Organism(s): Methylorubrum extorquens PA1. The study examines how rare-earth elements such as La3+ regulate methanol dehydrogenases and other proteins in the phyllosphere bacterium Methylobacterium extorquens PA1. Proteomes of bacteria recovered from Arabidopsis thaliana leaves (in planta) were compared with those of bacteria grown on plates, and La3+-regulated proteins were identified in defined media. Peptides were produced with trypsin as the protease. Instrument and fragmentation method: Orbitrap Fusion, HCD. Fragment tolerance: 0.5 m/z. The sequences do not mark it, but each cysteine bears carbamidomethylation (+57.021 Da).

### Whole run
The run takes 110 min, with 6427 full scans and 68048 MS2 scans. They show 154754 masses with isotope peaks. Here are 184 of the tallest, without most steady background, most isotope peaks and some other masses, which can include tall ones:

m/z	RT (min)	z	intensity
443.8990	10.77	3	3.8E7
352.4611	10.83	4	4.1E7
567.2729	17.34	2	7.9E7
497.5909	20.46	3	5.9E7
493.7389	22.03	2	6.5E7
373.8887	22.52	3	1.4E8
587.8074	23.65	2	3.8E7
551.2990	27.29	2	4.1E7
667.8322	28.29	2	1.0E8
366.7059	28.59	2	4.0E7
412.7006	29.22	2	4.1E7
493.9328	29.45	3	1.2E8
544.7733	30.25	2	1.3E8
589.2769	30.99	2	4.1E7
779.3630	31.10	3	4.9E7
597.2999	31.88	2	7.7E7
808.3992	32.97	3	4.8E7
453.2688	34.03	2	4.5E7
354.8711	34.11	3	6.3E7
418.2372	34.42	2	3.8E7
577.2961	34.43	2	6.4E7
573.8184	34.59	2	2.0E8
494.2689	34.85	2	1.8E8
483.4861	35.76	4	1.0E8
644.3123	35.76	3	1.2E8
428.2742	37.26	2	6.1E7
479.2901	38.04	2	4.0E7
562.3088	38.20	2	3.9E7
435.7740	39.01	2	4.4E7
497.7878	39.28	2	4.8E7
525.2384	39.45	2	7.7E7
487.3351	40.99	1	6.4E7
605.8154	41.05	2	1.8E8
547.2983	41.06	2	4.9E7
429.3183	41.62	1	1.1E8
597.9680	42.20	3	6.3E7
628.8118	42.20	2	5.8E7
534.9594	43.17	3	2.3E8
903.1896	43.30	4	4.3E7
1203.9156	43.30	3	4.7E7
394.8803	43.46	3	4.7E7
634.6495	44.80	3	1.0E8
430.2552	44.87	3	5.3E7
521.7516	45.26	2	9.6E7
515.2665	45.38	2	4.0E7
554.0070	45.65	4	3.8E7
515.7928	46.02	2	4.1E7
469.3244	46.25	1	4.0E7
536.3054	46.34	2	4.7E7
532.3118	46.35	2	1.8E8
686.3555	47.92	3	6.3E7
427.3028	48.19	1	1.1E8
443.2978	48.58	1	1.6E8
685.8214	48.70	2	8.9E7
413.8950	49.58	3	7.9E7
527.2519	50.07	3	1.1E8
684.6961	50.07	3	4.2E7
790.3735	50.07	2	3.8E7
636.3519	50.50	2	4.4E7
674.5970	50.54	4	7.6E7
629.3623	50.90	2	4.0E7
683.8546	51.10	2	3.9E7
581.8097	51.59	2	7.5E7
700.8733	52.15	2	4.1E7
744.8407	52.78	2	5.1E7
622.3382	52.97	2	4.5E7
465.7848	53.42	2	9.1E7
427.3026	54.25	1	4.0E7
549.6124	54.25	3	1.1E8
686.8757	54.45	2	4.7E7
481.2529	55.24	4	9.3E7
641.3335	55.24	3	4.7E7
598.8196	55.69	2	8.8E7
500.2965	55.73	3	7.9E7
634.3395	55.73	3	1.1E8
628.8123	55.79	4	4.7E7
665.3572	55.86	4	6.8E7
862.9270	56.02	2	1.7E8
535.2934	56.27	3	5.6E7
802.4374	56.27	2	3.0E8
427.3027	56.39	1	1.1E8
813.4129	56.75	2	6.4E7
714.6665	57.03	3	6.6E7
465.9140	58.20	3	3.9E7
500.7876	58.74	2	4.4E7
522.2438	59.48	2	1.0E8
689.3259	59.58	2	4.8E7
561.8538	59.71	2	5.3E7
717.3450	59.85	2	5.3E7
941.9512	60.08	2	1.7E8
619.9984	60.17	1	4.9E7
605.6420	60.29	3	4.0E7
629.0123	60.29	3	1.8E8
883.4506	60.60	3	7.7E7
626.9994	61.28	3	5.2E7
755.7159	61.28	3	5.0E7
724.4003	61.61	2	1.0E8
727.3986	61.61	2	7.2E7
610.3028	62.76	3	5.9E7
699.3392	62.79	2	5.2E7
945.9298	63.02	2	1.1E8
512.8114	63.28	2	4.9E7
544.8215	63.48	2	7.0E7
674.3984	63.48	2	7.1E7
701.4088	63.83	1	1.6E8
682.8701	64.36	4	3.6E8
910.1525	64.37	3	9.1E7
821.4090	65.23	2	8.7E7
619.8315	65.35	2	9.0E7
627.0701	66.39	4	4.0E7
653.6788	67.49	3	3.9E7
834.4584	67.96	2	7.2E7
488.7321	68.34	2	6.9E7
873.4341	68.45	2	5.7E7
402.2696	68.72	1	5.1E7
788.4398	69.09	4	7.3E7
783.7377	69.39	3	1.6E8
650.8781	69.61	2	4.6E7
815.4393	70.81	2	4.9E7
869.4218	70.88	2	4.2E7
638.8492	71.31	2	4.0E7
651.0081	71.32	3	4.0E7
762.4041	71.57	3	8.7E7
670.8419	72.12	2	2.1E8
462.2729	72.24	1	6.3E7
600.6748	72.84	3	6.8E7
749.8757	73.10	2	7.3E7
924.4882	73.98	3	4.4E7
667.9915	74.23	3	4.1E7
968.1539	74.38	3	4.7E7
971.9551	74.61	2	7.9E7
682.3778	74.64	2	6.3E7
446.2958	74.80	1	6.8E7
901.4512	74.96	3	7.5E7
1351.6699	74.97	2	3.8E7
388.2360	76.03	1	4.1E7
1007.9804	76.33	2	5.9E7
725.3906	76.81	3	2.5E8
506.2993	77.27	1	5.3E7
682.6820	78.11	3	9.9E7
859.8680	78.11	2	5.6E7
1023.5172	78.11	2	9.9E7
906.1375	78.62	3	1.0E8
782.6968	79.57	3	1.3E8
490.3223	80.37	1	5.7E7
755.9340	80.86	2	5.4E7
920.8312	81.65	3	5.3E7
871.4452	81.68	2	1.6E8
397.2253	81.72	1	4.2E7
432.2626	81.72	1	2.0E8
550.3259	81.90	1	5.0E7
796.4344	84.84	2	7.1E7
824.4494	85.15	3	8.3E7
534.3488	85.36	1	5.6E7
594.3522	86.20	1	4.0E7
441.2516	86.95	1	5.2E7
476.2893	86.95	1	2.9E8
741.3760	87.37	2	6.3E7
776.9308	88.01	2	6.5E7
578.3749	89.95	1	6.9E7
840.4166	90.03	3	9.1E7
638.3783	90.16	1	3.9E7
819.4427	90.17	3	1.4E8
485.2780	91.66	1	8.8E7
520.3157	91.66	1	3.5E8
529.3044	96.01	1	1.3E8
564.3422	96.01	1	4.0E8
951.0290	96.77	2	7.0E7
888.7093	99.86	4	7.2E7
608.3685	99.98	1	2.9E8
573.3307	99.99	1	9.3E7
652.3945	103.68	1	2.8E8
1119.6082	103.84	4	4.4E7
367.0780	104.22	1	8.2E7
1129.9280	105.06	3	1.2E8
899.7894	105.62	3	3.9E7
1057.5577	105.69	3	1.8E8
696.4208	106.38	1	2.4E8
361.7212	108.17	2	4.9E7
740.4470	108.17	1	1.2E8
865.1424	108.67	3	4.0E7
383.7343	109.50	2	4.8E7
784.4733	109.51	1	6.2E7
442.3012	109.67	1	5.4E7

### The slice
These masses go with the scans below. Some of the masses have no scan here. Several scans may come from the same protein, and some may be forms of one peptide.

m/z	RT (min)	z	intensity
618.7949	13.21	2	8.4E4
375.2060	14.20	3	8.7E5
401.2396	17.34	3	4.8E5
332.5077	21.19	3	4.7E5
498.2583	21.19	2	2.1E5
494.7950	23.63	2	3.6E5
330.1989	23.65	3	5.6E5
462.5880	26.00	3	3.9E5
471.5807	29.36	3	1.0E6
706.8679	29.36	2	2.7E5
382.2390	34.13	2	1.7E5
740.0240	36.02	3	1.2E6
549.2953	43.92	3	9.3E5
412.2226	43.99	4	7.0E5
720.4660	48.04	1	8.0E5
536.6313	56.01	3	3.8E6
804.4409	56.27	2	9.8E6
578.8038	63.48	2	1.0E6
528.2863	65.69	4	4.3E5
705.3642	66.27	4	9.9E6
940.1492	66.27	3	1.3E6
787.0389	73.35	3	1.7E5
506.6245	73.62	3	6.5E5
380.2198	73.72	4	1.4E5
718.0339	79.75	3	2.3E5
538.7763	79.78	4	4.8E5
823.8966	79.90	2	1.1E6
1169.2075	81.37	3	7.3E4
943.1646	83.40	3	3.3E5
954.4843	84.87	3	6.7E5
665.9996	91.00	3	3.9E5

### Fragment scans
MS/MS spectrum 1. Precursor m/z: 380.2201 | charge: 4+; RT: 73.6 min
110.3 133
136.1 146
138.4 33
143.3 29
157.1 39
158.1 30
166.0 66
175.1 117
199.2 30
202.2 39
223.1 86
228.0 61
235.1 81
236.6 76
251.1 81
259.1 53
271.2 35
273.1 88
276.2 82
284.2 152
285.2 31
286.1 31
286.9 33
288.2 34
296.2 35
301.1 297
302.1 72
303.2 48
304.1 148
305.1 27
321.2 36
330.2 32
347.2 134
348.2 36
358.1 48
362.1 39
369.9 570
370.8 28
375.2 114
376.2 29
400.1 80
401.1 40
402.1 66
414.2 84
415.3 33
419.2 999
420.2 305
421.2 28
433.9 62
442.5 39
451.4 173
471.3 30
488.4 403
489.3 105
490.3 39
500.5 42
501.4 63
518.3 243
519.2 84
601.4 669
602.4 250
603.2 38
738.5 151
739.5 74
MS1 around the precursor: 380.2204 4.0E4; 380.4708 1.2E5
Likeliest peptide: RFDVVYHLLSLR
Confidence in the match: secure
Protein: NADH-quinone oxidoreductase subunit C (nuoC, A9W1N1, Methylorubrum extorquens)
Fragment ions:
* 419.2 = b3
* 601.4 = y5
* 369.9 = y6++
* 488.4 = y4
* 420.2 = b3 isotope
* 602.4 = y5 isotope
* 518.3 = b4
* 451.4 = y7++
* 738.5 = y6
* 304.1 = b2
* 136.1 = imm Y
* 175.1 = y1
* 375.2 = y3
* 489.3 = y4 isotope
* 519.2 = b4 isotope
* 276.2 = a2
* 739.5 = y6 isotope
* 157.1 = y1-H2O
* 271.2 = y2-NH3
* 288.2 = y2
* 471.3 = y4-NH3
* 376.2 = y3 isotope

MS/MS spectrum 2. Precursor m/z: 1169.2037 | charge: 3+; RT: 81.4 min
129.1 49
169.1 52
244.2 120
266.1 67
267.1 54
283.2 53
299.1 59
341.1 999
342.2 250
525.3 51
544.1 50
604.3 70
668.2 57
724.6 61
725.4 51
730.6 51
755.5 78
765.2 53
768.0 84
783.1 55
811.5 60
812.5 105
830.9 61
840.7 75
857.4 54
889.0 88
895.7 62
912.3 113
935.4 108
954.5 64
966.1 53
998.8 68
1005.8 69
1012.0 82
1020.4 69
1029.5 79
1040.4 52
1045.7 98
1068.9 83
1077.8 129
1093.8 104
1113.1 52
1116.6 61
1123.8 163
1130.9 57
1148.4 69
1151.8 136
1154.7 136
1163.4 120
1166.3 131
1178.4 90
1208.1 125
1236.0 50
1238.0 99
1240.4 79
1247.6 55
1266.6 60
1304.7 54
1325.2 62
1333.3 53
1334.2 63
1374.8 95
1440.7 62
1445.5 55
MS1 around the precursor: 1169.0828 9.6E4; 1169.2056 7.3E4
Likeliest peptide: no reliable match

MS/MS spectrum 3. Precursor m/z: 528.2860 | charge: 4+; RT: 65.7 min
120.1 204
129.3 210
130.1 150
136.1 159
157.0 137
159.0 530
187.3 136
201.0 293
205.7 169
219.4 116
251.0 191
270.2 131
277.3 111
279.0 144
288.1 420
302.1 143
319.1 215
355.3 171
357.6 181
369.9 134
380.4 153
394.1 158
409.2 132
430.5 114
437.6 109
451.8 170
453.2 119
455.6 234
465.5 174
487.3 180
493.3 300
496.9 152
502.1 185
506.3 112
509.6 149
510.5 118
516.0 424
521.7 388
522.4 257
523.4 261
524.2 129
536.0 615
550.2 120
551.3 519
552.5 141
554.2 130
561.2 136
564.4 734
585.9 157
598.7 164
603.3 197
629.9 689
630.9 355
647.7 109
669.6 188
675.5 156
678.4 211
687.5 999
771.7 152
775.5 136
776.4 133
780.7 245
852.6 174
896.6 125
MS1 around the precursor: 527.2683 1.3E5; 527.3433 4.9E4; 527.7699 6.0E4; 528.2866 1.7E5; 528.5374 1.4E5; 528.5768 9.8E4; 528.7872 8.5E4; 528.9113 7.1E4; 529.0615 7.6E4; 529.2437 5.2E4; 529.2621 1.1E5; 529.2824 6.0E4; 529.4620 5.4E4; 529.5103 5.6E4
Likeliest peptide: LRAPLWDMGPADRETLLR
Confidence in the match: secure
Protein: Uncharacterized protein (BK022_07605, A0A1S1P2C4, Methylorubrum extorquens)
Fragment ions:
* 687.5 = y12++
* 564.4 = y10++
* 629.9 = y11++
* 536.0 = y9++
* 159.0 = imm W
* 551.3 = b5
* 288.1 = y2
* 502.1 = y4
* 487.3 = y8++
* 552.5 = b5 isotope
* 157.0 = y1-H2O
* 270.2 = b2 or y2-H2O

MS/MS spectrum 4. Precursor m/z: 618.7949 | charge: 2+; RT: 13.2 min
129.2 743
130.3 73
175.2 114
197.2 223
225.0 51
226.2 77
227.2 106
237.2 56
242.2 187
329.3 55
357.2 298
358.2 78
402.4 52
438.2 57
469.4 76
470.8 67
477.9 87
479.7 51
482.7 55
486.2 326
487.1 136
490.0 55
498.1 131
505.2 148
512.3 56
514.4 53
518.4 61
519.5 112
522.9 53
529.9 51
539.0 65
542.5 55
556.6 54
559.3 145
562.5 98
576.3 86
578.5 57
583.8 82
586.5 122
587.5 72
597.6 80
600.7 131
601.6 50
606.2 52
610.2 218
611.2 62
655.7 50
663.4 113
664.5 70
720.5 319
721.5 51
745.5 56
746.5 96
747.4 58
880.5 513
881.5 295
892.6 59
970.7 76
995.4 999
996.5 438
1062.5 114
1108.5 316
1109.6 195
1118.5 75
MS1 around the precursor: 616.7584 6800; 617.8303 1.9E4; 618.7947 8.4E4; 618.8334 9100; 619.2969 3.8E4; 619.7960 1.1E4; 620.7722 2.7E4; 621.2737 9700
Likeliest peptide: QLSNTASSSDAR
Confidence in the match: favoured
Protein: Uncharacterized protein (Mchl_5329, B7KWL3, Methylorubrum extorquens), if the peptide is right
Fragment ions:
* 995.4 = y10
* 996.5 = y10 isotope
* 1108.5 = y11
* 1109.6 = y11 isotope
* 242.2 = b2
* 175.2 = y1
* 1062.5 = b11
* 329.3 = b3
* 225.0 = b2-NH3

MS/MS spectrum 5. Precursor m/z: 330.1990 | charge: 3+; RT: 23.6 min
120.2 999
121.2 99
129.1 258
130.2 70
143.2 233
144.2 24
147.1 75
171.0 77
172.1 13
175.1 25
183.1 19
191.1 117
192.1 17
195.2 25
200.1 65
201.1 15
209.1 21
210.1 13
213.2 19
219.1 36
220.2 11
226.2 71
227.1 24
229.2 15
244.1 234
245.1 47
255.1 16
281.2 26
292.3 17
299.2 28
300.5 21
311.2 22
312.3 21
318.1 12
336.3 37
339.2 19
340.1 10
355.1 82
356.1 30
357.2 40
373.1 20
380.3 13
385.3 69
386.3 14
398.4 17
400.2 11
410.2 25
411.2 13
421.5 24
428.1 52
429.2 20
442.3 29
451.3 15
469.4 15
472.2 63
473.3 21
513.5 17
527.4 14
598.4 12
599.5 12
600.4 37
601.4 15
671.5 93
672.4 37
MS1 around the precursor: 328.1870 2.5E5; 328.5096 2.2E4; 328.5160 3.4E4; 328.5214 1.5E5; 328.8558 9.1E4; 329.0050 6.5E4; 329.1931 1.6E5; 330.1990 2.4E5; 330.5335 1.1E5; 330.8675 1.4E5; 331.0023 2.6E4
Likeliest peptide: FAVAKVEPK
Confidence in the match: secure
Protein: Large ribosomal subunit protein uL3 (rplC, A9W4Q1, Methylorubrum extorquens)
Fragment ions:
* 120.2 = imm F
* 129.1 = y1-H2O
* 244.1 = y2
* 191.1 = a2
* 671.5 = y6
* 355.1 = y3-H2O
* 147.1 = y1
* 226.2 = y2-H2O
* 472.2 = y4
* 600.4 = y5
* 336.3 = y6++
* 672.4 = y6 isotope
* 219.1 = b2
* 473.3 = y4 isotope
* 601.4 = y5 isotope

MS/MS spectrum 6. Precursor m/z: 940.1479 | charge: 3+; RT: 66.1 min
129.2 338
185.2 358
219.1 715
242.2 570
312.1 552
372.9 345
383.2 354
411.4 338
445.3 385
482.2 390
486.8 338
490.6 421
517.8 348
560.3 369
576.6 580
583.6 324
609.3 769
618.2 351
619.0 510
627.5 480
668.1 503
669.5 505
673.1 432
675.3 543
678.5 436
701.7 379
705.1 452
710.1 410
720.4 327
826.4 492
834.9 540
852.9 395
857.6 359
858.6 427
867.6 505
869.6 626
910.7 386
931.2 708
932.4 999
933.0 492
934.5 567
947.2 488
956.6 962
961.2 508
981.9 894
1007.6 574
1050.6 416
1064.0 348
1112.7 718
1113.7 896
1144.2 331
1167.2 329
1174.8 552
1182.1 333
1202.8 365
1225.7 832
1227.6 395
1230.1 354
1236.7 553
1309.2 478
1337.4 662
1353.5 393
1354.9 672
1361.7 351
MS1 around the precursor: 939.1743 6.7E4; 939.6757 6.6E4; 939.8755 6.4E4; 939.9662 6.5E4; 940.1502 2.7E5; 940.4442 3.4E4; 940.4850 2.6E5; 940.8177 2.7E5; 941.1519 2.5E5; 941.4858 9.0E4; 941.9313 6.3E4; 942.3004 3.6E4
Likeliest peptide: VFTDAGEHVPVTVLQIDQCQVVAHR
Confidence in the match: secure
Protein: Large ribosomal subunit protein uL3 (rplC, A9W4Q1, Methylorubrum extorquens)
Fragment ions:
* 932.4 = y16++
* 956.6 = b9
* 981.9 = y17++
* 1225.7 = y10
* 1112.7 = y9
* 869.6 = y7
* 934.5 = p-H2O+++
* 312.1 = y2
* 627.5 = b12++
* 482.2 = y4
* 857.6 = b8
* 383.2 = y3
* 720.4 = b7

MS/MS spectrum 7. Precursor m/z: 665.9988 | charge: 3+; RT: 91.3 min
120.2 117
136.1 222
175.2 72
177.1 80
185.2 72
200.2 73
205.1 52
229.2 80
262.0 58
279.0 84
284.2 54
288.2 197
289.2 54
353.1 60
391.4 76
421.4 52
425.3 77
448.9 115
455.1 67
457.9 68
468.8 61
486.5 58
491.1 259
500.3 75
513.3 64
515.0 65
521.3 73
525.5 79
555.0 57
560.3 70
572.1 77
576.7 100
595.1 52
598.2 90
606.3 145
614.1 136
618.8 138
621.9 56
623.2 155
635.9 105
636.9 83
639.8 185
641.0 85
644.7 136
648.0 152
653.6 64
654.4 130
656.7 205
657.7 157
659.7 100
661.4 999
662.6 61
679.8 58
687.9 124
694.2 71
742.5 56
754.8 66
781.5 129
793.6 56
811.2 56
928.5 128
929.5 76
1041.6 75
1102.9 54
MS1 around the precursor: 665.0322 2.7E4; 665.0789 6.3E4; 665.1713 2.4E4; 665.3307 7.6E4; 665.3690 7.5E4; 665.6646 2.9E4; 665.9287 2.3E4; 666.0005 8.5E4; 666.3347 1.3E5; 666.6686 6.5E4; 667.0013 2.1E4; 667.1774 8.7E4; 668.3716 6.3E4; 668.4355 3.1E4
Likeliest peptide: ETYDLYGILFSGHPDLR
Confidence in the match: secure
Protein: NADH-quinone oxidoreductase subunit C (nuoC, A9W1N1, Methylorubrum extorquens)
Fragment ions:
* 136.1 = imm Y
* 288.2 = y2
* 623.2 = y16+++
* 606.3 = y11++
* 781.5 = y7
* 928.5 = y8
* 687.9 = y12++
* 120.2 = imm F
* 391.4 = y7++
* 929.5 = y8 isotope
* 1041.6 = y9
* 500.3 = y4
* 521.3 = y9++
* 175.2 = y1

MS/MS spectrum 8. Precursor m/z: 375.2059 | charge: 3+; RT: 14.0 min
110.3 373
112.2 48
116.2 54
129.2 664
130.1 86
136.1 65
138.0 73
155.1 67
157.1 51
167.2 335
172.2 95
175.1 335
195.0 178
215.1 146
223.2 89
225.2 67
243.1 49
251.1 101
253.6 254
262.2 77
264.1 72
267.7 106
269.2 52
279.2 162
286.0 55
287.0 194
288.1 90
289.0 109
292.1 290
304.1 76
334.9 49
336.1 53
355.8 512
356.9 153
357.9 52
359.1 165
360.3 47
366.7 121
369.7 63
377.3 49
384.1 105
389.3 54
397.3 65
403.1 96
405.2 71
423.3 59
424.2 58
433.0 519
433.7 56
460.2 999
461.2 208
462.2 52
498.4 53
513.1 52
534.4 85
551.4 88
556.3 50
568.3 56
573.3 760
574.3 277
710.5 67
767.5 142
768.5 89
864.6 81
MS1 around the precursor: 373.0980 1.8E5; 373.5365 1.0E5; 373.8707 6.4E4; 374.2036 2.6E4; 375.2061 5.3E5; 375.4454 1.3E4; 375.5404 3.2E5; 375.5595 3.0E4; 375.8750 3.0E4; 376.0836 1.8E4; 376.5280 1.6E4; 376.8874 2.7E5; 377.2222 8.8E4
Likeliest peptide: KMPGHLGVER
Confidence in the match: secure
Protein: Large ribosomal subunit protein uL3 (rplC, A9W4Q1, Methylorubrum extorquens)
Fragment ions:
* 460.2 = y4
* 573.3 = y5
* 433.0 = y8++
* 355.8 = y6++
* 110.3 = imm H
* 175.1 = y1
* 574.3 = y5 isotope
* 461.2 = y4 isotope
* 287.0 = y5++ or y2-NH3
* 767.5 = y7
* 289.0 = y8+++
* 384.1 = y7++
* 403.1 = y3
* 768.5 = y7 isotope
* 551.4 = b5
* 864.6 = y8
* 304.1 = y2
* 710.5 = y6
* 286.0 = y2-H2O
* 498.4 = y9++
* 157.1 = y1-H2O
* 243.1 = b2-NH3

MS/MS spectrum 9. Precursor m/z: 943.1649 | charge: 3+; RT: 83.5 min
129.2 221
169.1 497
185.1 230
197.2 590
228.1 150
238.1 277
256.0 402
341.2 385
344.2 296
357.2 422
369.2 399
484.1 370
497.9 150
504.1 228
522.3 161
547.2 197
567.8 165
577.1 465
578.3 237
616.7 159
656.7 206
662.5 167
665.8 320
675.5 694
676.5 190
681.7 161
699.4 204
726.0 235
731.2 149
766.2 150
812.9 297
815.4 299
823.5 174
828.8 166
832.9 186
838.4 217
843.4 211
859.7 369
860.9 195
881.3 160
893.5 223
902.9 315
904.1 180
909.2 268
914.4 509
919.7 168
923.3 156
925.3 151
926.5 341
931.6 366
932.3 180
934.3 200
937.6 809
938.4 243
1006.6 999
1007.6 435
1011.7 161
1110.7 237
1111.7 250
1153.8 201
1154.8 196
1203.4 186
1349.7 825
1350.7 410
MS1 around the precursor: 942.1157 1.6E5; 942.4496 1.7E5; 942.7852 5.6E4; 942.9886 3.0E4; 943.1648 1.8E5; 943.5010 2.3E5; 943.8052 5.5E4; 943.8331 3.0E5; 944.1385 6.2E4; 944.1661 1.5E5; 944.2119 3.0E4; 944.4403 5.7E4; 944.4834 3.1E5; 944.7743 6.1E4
Likeliest peptide: VKVQTDAATPVPSAIPVFPAANWYER
Confidence in the match: probable
Protein: NADH-quinone oxidoreductase subunit C (nuoC, A9W1N1, Methylorubrum extorquens)
Fragment ions:
* 1006.6 = y8
* 1349.7 = y11
* 937.6 = p-H2O+++
* 675.5 = y11++
* 914.4 = b9
* 1007.6 = y8 isotope
* 1350.7 = y11 isotope
* 859.7 = y15++
* 909.2 = y16++ or y7
* 1110.7 = b11
* 838.4 = y6
* 1011.7 = b10
* 228.1 = b2

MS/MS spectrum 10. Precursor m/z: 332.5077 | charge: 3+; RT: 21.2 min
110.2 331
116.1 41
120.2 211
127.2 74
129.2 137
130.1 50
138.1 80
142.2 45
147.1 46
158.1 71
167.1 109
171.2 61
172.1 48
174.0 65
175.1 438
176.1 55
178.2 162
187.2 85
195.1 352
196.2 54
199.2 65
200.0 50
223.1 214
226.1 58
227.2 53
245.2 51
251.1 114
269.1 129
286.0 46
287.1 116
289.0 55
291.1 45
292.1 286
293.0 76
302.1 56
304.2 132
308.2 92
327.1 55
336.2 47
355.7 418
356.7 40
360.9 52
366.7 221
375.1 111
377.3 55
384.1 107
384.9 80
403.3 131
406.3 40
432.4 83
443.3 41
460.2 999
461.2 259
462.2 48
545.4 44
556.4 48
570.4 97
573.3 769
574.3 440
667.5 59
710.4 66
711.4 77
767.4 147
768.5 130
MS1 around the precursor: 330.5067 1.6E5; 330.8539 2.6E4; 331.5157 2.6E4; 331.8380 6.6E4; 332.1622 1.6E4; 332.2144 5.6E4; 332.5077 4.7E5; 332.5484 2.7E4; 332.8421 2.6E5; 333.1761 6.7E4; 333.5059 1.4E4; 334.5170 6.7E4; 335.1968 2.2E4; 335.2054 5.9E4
Compared with scan 8, the neutral mass is about 128.09 Da lighter. Shared peaks include scan 8's y2, y3, y4, y5, y6, y6++, y7 and y7++.
Likeliest peptide: MPGHLGVER
Confidence in the match: secure
Protein: Large ribosomal subunit protein uL3 (rplC, A9W4Q1, Methylorubrum extorquens)
Fragment ions:
* 460.2 = y4
* 573.3 = y5
* 175.1 = y1
* 355.7 = y6++
* 110.2 = imm H
* 461.2 = y4 isotope
* 767.4 = y7
* 304.2 = y2
* 403.3 = y3
* 269.1 = b5++ or b3-NH3
* 287.1 = y2-NH3 or y5++
* 384.1 = y7++
* 710.4 = y6

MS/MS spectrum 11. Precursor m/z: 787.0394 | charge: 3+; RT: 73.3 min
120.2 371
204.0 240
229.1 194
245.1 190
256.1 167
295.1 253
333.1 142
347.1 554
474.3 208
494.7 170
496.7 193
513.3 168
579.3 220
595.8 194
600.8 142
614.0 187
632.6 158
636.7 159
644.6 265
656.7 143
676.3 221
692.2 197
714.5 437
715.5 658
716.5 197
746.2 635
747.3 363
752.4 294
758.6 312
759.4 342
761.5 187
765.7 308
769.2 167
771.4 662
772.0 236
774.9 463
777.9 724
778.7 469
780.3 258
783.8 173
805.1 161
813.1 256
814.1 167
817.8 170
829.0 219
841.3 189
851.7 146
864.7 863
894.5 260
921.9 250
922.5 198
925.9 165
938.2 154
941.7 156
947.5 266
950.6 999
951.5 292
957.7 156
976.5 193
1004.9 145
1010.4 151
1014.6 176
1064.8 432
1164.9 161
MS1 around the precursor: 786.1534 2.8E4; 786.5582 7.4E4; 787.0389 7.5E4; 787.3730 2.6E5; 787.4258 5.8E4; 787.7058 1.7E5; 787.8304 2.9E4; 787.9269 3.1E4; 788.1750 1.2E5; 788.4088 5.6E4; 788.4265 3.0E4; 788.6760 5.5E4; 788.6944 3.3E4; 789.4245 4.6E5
Likeliest peptide: ACDLGDADIPAAPFADLGERER
Confidence in the match: probable
Protein: Uncharacterized protein (BK022_07605, A0A1S1P2C4, Methylorubrum extorquens)
Fragment ions:
* 950.6 = y18++ or b19++
* 864.7 = y16++
* 771.4 = y14++
* 347.1 = b3
* 1064.8 = y20++
* 120.2 = imm F
* 759.4 = y6
* 295.1 = y4++
* 921.9 = y17++
* 204.0 = a2
* 829.0 = y15++
* 941.7 = b19-H2O++ or y18-H2O++
* 1010.4 = b10-H2O

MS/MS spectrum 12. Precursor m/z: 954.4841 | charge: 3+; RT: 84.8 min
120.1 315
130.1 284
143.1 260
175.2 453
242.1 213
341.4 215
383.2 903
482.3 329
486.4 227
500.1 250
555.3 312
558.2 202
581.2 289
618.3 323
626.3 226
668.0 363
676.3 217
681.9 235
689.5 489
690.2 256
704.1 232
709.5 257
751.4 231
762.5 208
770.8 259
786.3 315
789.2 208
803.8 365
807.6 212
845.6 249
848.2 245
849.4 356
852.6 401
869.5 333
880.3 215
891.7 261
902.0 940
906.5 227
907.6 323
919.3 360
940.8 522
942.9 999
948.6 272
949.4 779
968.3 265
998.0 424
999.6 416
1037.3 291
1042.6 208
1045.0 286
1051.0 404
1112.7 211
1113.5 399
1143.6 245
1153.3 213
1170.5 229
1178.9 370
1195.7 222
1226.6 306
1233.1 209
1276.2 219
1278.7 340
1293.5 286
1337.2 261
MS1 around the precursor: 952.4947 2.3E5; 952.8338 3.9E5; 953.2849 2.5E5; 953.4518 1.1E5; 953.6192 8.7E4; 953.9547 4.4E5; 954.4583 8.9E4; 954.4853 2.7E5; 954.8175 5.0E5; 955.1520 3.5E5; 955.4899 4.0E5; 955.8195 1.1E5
Compared with scan 6, this peptide measures about 43.01 Da heavier. The peaks in common include that scan's y3, y4, y7 and y9. Moved by the same mass: that scan's b9 to 999.6.
Likeliest peptide: [Carbamyl]-VFTDAGEHVPVTVLQIDQCQVVAHR
Confidence in the match: favoured
Protein: Large ribosomal subunit protein uL3 (rplC, A9W4Q1, Methylorubrum extorquens), if the peptide is right
Fragment ions:
* 383.2 = y3
* 689.5 = b13-H2O++
* 175.2 = y1
* 999.6 = b9
* 1178.9 = y21++
* 869.5 = y7
* 482.3 = y4
* 907.6 = y24+++
* 120.1 = imm F
* 786.3 = y21+++
* 581.2 = y5
* 948.6 = p-H2O+++
* 143.1 = b1
* 709.5 = y6
* 1195.7 = b11
* 1112.7 = y9
* 762.5 = y20+++

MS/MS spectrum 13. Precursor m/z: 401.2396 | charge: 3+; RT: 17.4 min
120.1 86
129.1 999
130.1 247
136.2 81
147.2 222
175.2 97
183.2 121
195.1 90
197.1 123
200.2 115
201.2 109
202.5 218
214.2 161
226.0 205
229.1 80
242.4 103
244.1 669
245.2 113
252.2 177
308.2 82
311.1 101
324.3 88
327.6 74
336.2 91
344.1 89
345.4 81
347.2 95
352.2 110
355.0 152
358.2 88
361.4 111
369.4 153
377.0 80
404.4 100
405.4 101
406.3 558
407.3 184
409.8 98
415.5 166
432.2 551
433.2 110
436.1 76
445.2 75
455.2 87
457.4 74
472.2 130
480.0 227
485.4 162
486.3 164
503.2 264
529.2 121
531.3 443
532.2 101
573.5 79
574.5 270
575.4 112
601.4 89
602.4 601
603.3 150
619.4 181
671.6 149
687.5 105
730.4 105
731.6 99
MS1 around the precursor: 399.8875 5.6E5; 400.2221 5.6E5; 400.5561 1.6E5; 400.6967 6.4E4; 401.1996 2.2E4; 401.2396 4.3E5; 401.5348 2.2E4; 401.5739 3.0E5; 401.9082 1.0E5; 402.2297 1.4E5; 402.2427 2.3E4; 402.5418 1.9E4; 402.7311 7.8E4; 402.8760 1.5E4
Against scan 5, the neutral mass is about 213.12 Da heavier. The peaks in common include scan 5's y1, y2, y4, y6 and y6++. Shifted by that mass: that scan's b2 to 432.2 (b4 here).
Likeliest peptide: GRFAVAKVEPK
Confidence in the match: secure
Protein: Large ribosomal subunit protein uL3 (rplC, A9W4Q1, Methylorubrum extorquens)
Fragment ions:
* 129.1 = y1-H2O
* 244.1 = y2
* 602.4 = b6
* 406.3 = b8-H2O++
* 432.2 = b4
* 531.3 = b5
* 480.0 = b9++
* 147.2 = y1
* 415.5 = b8++
* 214.2 = b2
* 603.3 = b6 isotope
* 671.6 = y6
* 472.2 = y4
* 197.1 = b2-NH3
* 433.2 = b4 isotope
* 730.4 = b7
* 532.2 = b5 isotope
* 336.2 = y6++
* 120.1 = imm F

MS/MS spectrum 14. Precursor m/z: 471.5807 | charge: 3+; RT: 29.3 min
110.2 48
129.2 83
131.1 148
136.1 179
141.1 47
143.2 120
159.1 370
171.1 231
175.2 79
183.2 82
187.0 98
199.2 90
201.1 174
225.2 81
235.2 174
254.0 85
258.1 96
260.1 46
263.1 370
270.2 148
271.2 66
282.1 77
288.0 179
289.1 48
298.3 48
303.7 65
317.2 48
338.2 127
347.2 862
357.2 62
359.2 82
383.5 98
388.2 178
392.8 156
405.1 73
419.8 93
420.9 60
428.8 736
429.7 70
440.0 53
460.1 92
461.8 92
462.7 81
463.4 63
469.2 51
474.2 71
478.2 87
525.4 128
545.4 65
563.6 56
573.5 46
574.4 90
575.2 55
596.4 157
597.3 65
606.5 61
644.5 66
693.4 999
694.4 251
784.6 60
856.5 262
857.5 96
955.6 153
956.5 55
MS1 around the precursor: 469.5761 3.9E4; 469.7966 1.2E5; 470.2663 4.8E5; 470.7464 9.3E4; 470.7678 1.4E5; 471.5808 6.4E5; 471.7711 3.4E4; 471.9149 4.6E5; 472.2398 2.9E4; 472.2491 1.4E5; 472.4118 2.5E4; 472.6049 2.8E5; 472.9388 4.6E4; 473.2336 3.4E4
Likeliest peptide: TGEAVVYPAHGVGR
Confidence in the match: secure
Protein: CarD family transcriptional regulator (BK022_12415, A0A1S1P0B5, Methylorubrum extorquens)
Fragment ions:
* 693.4 = y7
* 347.2 = y7++
* 428.8 = y8++
* 159.1 = b2
* 263.1 = y5++
* 856.5 = y8
* 694.4 = y7 isotope
* 136.1 = imm Y
* 388.2 = y4
* 596.4 = y6
* 955.6 = y9
* 131.1 = a2
* 270.2 = b3-H2O
* 525.4 = y5
* 857.5 = y8 isotope
* 478.2 = y9++
* 359.2 = b4
* 175.2 = y1
* 597.3 = y6 isotope
* 563.6 = y11++
* 956.5 = y9 isotope
* 110.2 = imm H
* 141.1 = b2-H2O
* 260.1 = a3

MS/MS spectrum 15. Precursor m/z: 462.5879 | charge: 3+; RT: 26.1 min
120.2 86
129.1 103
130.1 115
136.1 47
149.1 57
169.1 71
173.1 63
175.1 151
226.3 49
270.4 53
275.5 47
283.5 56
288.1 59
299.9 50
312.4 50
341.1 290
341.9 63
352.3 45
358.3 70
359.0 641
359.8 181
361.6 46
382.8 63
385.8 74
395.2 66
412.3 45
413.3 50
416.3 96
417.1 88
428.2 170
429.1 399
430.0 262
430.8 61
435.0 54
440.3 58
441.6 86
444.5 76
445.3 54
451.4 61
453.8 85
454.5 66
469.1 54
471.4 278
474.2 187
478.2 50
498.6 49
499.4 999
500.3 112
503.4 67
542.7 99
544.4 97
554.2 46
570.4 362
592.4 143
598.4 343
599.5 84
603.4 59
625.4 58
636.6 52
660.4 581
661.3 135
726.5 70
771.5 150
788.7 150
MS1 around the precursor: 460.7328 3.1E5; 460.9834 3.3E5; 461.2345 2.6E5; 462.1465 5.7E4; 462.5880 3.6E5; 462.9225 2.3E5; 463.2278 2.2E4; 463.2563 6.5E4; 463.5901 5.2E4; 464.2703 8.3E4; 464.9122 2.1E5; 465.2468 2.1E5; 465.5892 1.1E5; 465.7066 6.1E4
Likeliest peptide: RTVAAVQGEDALR
Confidence in the match: secure
Protein: NADH-quinone oxidoreductase subunit C (nuoC, A9W1N1, Methylorubrum extorquens)
Fragment ions:
* 499.4 = b5
* 359.0 = y3
* 660.4 = y6
* 598.4 = b6
* 474.2 = y4
* 359.8 = y3 isotope
* 428.2 = b4
* 175.1 = y1
* 661.3 = y6 isotope
* 130.1 = b2++
* 500.3 = b5 isotope
* 129.1 = a1
* 599.5 = b6 isotope
* 726.5 = b7
* 603.4 = y5
* 288.1 = y2
* 299.9 = b6++

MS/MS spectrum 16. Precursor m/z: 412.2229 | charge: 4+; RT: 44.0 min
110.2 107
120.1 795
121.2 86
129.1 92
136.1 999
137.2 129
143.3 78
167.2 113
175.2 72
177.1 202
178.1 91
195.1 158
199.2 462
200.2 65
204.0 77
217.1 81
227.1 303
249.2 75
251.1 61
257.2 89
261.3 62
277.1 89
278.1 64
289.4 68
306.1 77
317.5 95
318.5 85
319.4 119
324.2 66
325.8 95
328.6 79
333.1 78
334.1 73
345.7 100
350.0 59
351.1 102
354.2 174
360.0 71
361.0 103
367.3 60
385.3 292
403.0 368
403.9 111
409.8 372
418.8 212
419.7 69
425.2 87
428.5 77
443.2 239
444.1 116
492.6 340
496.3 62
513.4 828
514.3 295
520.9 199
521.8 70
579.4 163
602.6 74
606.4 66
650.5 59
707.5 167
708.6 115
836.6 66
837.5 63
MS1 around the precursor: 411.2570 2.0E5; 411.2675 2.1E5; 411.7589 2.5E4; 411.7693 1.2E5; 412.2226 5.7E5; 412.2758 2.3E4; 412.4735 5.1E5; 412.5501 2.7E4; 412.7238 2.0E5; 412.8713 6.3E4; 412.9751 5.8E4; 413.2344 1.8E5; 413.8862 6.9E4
Likeliest peptide: LLTDYGFEGHPLRK
Confidence in the match: secure
Protein: NADH-quinone oxidoreductase subunit C (nuoC, A9W1N1, Methylorubrum extorquens)
Fragment ions:
* 136.1 = imm Y
* 513.4 = y4
* 120.1 = imm F
* 199.2 = a2
* 409.8 = y7-H2O++
* 492.6 = y8++
* 227.1 = b2
* 514.3 = y4 isotope
* 443.2 = b4
* 418.8 = y7++
* 520.9 = y9++
* 354.2 = y6++
* 707.5 = y6
* 110.2 = imm H
* 325.8 = y5++
* 129.1 = y1-H2O
* 257.2 = y4++
* 425.2 = b4-H2O
* 602.6 = y10++
* 836.6 = y7
* 606.4 = b5
* 496.3 = y4-NH3
* 650.5 = y5

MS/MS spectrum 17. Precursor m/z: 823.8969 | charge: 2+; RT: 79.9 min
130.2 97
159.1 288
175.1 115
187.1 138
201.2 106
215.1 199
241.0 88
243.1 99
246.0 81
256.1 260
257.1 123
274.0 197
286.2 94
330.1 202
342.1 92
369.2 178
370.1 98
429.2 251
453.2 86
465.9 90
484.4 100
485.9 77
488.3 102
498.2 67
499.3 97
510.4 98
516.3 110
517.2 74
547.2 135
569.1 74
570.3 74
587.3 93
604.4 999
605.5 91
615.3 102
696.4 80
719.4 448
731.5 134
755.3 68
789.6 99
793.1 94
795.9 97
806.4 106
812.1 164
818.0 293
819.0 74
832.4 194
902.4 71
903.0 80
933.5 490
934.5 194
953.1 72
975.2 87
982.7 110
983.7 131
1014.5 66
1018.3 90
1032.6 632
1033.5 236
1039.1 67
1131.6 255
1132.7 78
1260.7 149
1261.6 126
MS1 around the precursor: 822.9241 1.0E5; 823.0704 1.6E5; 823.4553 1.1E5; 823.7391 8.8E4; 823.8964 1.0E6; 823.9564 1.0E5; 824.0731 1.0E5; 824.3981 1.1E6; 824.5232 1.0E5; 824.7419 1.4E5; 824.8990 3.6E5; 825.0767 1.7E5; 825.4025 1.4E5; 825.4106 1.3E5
Likeliest peptide: WSIEVVTLDGPCDR
Confidence in the match: secure
Protein: Large exoprotein involved in heme utilization or adhesion (BK022_13310, A0A1S1P5E8, Methylorubrum extorquens)
Fragment ions:
* 604.4 = y5
* 1032.6 = y9
* 933.5 = y8
* 719.4 = y6
* 256.1 = b2-H2O
* 1131.6 = y10
* 1033.5 = y9 isotope
* 274.0 = b2
* 832.4 = y7
* 934.5 = y8 isotope
* 369.2 = b3-H2O
* 1260.7 = y11
* 547.2 = y4
* 1261.6 = y11 isotope
* 175.1 = y1
* 516.3 = b4
* 488.3 = a4
* 615.3 = b5
* 587.3 = y5-NH3 or a5
* 605.5 = y5 isotope
* 696.4 = b6-H2O
* 1132.7 = y10 isotope
* 498.2 = b4-H2O
* 1014.5 = y9-H2O

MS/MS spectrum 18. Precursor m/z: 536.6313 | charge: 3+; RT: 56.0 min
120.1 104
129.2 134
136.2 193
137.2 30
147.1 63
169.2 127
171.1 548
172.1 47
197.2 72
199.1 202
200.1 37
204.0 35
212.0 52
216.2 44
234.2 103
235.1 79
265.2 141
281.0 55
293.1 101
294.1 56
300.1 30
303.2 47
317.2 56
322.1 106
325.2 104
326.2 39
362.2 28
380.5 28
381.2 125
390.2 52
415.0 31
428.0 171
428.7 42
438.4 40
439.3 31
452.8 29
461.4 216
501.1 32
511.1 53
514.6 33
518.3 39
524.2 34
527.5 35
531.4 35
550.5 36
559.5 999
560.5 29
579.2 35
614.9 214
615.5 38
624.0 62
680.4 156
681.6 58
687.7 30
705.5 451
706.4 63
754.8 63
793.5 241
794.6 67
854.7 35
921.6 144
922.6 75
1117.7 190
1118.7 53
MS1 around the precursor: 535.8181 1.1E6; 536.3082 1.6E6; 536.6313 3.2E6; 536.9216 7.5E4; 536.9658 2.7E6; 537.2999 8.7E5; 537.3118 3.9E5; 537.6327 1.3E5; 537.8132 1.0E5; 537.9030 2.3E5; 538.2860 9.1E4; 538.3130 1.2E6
Likeliest peptide: VVYEPVKLTQEFR
Confidence in the match: secure
Protein: NADH-quinone oxidoreductase subunit C (nuoC, A9W1N1, Methylorubrum extorquens)
Fragment ions:
* 559.5 = y9++
* 171.1 = a2
* 705.5 = y11++
* 793.5 = y6
* 461.4 = y7++
* 614.9 = y10-H2O++
* 199.1 = b2
* 136.2 = imm Y
* 1117.7 = y9
* 680.4 = y5
* 921.6 = y7
* 322.1 = y2
* 120.1 = imm F
* 922.6 = y7 isotope
* 794.6 = y6 isotope
* 624.0 = y10++
* 681.6 = y5 isotope
* 1118.7 = y9 isotope
* 511.1 = y8++
* 362.2 = b3

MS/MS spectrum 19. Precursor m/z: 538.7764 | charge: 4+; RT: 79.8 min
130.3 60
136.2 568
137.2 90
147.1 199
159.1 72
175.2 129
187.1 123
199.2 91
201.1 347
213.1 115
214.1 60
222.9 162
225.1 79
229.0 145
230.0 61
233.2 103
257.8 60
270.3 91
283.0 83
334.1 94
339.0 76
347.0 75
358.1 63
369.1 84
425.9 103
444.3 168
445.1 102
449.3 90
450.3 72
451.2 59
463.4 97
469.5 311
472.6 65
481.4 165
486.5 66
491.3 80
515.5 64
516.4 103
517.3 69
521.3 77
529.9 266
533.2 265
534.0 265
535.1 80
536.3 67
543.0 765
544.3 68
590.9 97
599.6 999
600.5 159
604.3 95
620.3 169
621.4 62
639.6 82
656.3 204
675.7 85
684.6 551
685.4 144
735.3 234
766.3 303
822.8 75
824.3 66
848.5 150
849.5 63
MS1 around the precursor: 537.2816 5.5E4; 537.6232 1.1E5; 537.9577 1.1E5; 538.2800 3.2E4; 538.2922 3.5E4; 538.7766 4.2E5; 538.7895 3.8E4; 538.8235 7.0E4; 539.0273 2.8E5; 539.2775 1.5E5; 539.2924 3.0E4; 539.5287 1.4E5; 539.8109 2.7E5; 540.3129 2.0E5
Against scan 7, the neutral mass is about 156.10 Da heavier. The peaks in common include that scan's y1. Moved by the same mass, divided by the ion's charge: scan 7's y2 to 444.3 (y3 here), y4 to 656.3 (y5 here), y7++ to 469.5 (y8++ here), y9++ to 599.6 (y10++ here), y11++ to 684.6 (y12++ here).
Likeliest peptide: ETYDLYGILFSGHPDLRR
Confidence in the match: secure
Protein: NADH-quinone oxidoreductase subunit C (nuoC, A9W1N1, Methylorubrum extorquens)
Fragment ions:
* 599.6 = y10++
* 543.0 = y9++
* 136.2 = imm Y
* 684.6 = y12++
* 469.5 = y8++
* 766.3 = y13++
* 656.3 = y5
* 444.3 = y3
* 222.9 = y3++
* 175.2 = y1
* 213.1 = b2-H2O
* 425.9 = y7++
* 604.3 = b5-H2O
* 822.8 = y14++
* 824.3 = b7-H2O

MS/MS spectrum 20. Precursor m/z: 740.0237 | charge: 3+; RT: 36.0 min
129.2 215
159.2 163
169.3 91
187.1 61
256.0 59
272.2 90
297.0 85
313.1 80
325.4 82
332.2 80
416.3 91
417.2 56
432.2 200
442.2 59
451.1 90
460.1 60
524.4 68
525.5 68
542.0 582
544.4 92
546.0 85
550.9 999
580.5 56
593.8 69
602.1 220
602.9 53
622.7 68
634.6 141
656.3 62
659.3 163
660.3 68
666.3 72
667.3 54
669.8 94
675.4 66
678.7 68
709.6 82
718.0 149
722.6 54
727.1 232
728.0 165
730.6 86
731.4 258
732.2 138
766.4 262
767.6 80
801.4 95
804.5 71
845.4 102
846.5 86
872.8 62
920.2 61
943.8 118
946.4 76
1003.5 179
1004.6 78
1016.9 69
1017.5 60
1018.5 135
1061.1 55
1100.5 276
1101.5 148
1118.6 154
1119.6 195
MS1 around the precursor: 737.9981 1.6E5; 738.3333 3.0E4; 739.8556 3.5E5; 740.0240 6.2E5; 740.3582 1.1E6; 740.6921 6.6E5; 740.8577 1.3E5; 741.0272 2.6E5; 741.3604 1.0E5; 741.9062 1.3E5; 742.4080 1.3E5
Likeliest peptide: not identified

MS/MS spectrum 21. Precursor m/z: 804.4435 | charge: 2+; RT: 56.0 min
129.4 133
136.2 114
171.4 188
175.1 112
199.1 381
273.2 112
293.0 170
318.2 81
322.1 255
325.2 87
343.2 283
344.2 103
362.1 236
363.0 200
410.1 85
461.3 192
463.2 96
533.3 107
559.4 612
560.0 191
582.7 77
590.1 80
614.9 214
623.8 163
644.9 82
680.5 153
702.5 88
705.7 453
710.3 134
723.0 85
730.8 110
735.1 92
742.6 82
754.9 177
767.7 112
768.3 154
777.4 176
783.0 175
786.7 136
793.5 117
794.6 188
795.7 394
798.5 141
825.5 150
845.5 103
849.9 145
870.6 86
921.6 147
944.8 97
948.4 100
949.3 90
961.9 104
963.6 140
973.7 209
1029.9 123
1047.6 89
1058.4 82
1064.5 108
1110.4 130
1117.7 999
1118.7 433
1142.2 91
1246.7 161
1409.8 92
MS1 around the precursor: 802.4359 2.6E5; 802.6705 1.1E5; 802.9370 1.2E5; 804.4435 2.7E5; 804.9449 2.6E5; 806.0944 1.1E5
Same neutral mass as scan 18, in a different charge state and at about the same time. Shared peaks include scan 18's y5, y6, y7, y7++, y9, y9++, y10++ and y11++.
Likeliest peptide: VVYEPVKLTQEFR
Confidence in the match: secure
Protein: NADH-quinone oxidoreductase subunit C (nuoC, A9W1N1, Methylorubrum extorquens)
Fragment ions:
* 1117.7 = y9
* 559.4 = y9++
* 705.7 = y11++
* 1118.7 = y9 isotope
* 795.7 = p-H2O++
* 199.1 = b2
* 322.1 = y2
* 362.1 = b3
* 461.3 = y7++
* 754.9 = y12++
* 623.8 = y10++
* 1246.7 = y10
* 680.5 = y5
* 921.6 = y7
* 798.5 = b7-NH3
* 793.5 = y6
* 136.2 = imm Y
* 175.1 = y1
* 463.2 = a4
* 1409.8 = y11

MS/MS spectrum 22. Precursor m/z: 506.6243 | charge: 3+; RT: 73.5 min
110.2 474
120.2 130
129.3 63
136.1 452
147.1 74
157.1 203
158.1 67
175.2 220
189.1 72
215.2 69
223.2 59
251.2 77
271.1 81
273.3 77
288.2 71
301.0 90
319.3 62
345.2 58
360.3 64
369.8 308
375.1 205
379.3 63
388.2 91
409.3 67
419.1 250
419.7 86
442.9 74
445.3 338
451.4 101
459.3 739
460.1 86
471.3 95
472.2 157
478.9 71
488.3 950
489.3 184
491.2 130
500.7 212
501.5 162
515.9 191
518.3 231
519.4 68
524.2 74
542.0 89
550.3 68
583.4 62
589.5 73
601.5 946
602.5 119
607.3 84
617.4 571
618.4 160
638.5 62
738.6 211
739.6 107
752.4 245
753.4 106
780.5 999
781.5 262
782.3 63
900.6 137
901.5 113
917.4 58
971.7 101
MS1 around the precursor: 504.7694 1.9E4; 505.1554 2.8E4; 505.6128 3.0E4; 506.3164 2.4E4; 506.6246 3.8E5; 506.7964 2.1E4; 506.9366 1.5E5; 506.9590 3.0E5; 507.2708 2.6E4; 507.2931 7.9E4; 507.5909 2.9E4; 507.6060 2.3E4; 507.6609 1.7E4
The same neutral mass as scan 1, in a different charge state and at about the same time. The peaks in common include scan 1's b4, y1, y2, y4, y5, y6, y6++ and y7++.
Likeliest peptide: RFDVVYHLLSLR
Confidence in the match: secure
Protein: NADH-quinone oxidoreductase subunit C (nuoC, A9W1N1, Methylorubrum extorquens)
Fragment ions:
* 780.5 = b6
* 488.3 = y4
* 601.5 = y5
* 459.3 = b7++
* 617.4 = b5
* 110.2 = imm H
* 136.1 = imm Y
* 369.8 = y6++
* 781.5 = b6 isotope
* 518.3 = b4
* 175.2 = y1
* 738.6 = y6
* 157.1 = y1-H2O
* 515.9 = b8++
* 489.3 = y4 isotope
* 618.4 = b5 isotope
* 120.2 = imm F
* 602.5 = y5 isotope
* 739.6 = y6 isotope
* 451.4 = y7++
* 471.3 = y4-NH3
* 271.1 = y2-NH3
* 288.2 = y2
* 519.4 = b4 isotope
* 550.3 = y9++
* 129.3 = a1
* 583.4 = y5-H2O
* 917.4 = b7

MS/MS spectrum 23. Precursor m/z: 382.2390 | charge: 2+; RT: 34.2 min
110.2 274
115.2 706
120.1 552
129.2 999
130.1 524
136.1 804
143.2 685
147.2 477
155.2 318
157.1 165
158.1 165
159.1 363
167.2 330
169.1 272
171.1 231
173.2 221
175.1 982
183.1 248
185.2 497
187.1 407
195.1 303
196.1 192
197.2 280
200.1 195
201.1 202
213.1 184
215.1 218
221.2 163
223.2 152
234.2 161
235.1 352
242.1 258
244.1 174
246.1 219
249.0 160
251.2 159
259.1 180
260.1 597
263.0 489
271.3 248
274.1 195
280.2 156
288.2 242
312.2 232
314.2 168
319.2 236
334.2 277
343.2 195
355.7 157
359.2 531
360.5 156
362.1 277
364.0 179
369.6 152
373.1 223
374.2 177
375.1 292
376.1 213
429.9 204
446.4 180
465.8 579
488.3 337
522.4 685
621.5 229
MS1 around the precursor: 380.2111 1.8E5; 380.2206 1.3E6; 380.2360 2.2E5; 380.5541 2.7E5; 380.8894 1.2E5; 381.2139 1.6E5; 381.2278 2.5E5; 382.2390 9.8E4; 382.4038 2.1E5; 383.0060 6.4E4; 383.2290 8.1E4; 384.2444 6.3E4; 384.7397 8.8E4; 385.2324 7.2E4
Likeliest peptide: AAVYVLK
Confidence in the match: secure
Protein: Polysaccharide biosynthesis protein (KEC54_11645, A0A2N9AT10, Methylorubrum extorquens)
Fragment ions:
* 129.2 = y1-H2O
* 136.1 = imm Y
* 115.2 = a2
* 143.2 = b2
* 522.4 = y4
* 260.1 = y2
* 359.2 = y3
* 147.2 = y1
* 242.1 = b3
* 621.5 = y5

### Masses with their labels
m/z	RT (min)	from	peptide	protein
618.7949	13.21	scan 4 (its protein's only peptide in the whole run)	QLSNTASSSDAR (uncertain)	Uncharacterized protein (B7KWL3), if the peptide is right (rests on one peptide)
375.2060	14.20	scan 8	KMPGHLGVER	rplC
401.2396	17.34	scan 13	GRFAVAKVEPK	rplC
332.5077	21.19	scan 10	MPGHLGVER	rplC
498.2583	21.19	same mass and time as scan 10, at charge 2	MPGHLGVER	rplC
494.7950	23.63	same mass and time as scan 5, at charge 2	FAVAKVEPK	rplC
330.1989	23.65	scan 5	FAVAKVEPK	rplC
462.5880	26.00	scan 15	RTVAAVQGEDALR	nuoC
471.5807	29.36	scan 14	TGEAVVYPAHGVGR	CarD family transcriptional regulator (A0A1S1P0B5)
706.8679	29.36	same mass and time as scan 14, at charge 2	TGEAVVYPAHGVGR	CarD family transcriptional regulator (A0A1S1P0B5)
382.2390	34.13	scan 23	AAVYVLK	Polysaccharide biosynthesis protein (A0A2N9AT10)
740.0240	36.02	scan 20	no label	-
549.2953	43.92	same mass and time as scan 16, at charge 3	LLTDYGFEGHPLRK	nuoC
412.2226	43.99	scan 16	LLTDYGFEGHPLRK	nuoC
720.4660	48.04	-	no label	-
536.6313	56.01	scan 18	VVYEPVKLTQEFR	nuoC
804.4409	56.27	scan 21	VVYEPVKLTQEFR	nuoC
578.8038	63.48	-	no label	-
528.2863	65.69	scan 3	LRAPLWDMGPADRETLLR	Uncharacterized protein (A0A1S1P2C4)
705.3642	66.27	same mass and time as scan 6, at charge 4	VFTDAGEHVPVTVLQIDQCQVVAHR	rplC
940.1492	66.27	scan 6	VFTDAGEHVPVTVLQIDQCQVVAHR	rplC
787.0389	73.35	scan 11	ACDLGDADIPAAPFADLGERER	Uncharacterized protein (A0A1S1P2C4)
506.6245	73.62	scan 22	RFDVVYHLLSLR	nuoC
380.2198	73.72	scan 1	RFDVVYHLLSLR	nuoC
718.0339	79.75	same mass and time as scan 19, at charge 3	ETYDLYGILFSGHPDLRR	nuoC
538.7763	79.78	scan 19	ETYDLYGILFSGHPDLRR	nuoC
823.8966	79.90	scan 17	WSIEVVTLDGPCDR	Large exoprotein involved in heme utilization or adhesion (A0A1S1P5E8)
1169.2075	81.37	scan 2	no label	-
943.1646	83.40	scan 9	VKVQTDAATPVPSAIPVFPAANWYER	nuoC
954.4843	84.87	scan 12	[Carbamyl]-VFTDAGEHVPVTVLQIDQCQVVAHR (uncertain)	rplC, if the peptide is right
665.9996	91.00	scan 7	ETYDLYGILFSGHPDLR	nuoC

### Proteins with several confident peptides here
- Scans 1, 7, 9, 15, 16, 18, 19, 21 and 22: 7 peptides of NADH-quinone oxidoreductase subunit C (nuoC, A9W1N1, Methylorubrum extorquens). These scans cover residues 13-25, 90-101, 108-165 and 184-196 of its 219 residues.
- Scans 3 and 11: 2 peptides of Uncharacterized protein (BK022_07605, A0A1S1P2C4, Methylorubrum extorquens). These scans cover residues 62-79 and 87-108 of its 139 residues.
- Scans 5, 6, 8, 10 and 13: 5 peptides of Large ribosomal subunit protein uL3 (rplC, A9W4Q1, Methylorubrum extorquens). These scans cover residues 15-39, 67-77 and 161-170 of its 246 residues. Scan 12 may belong here too.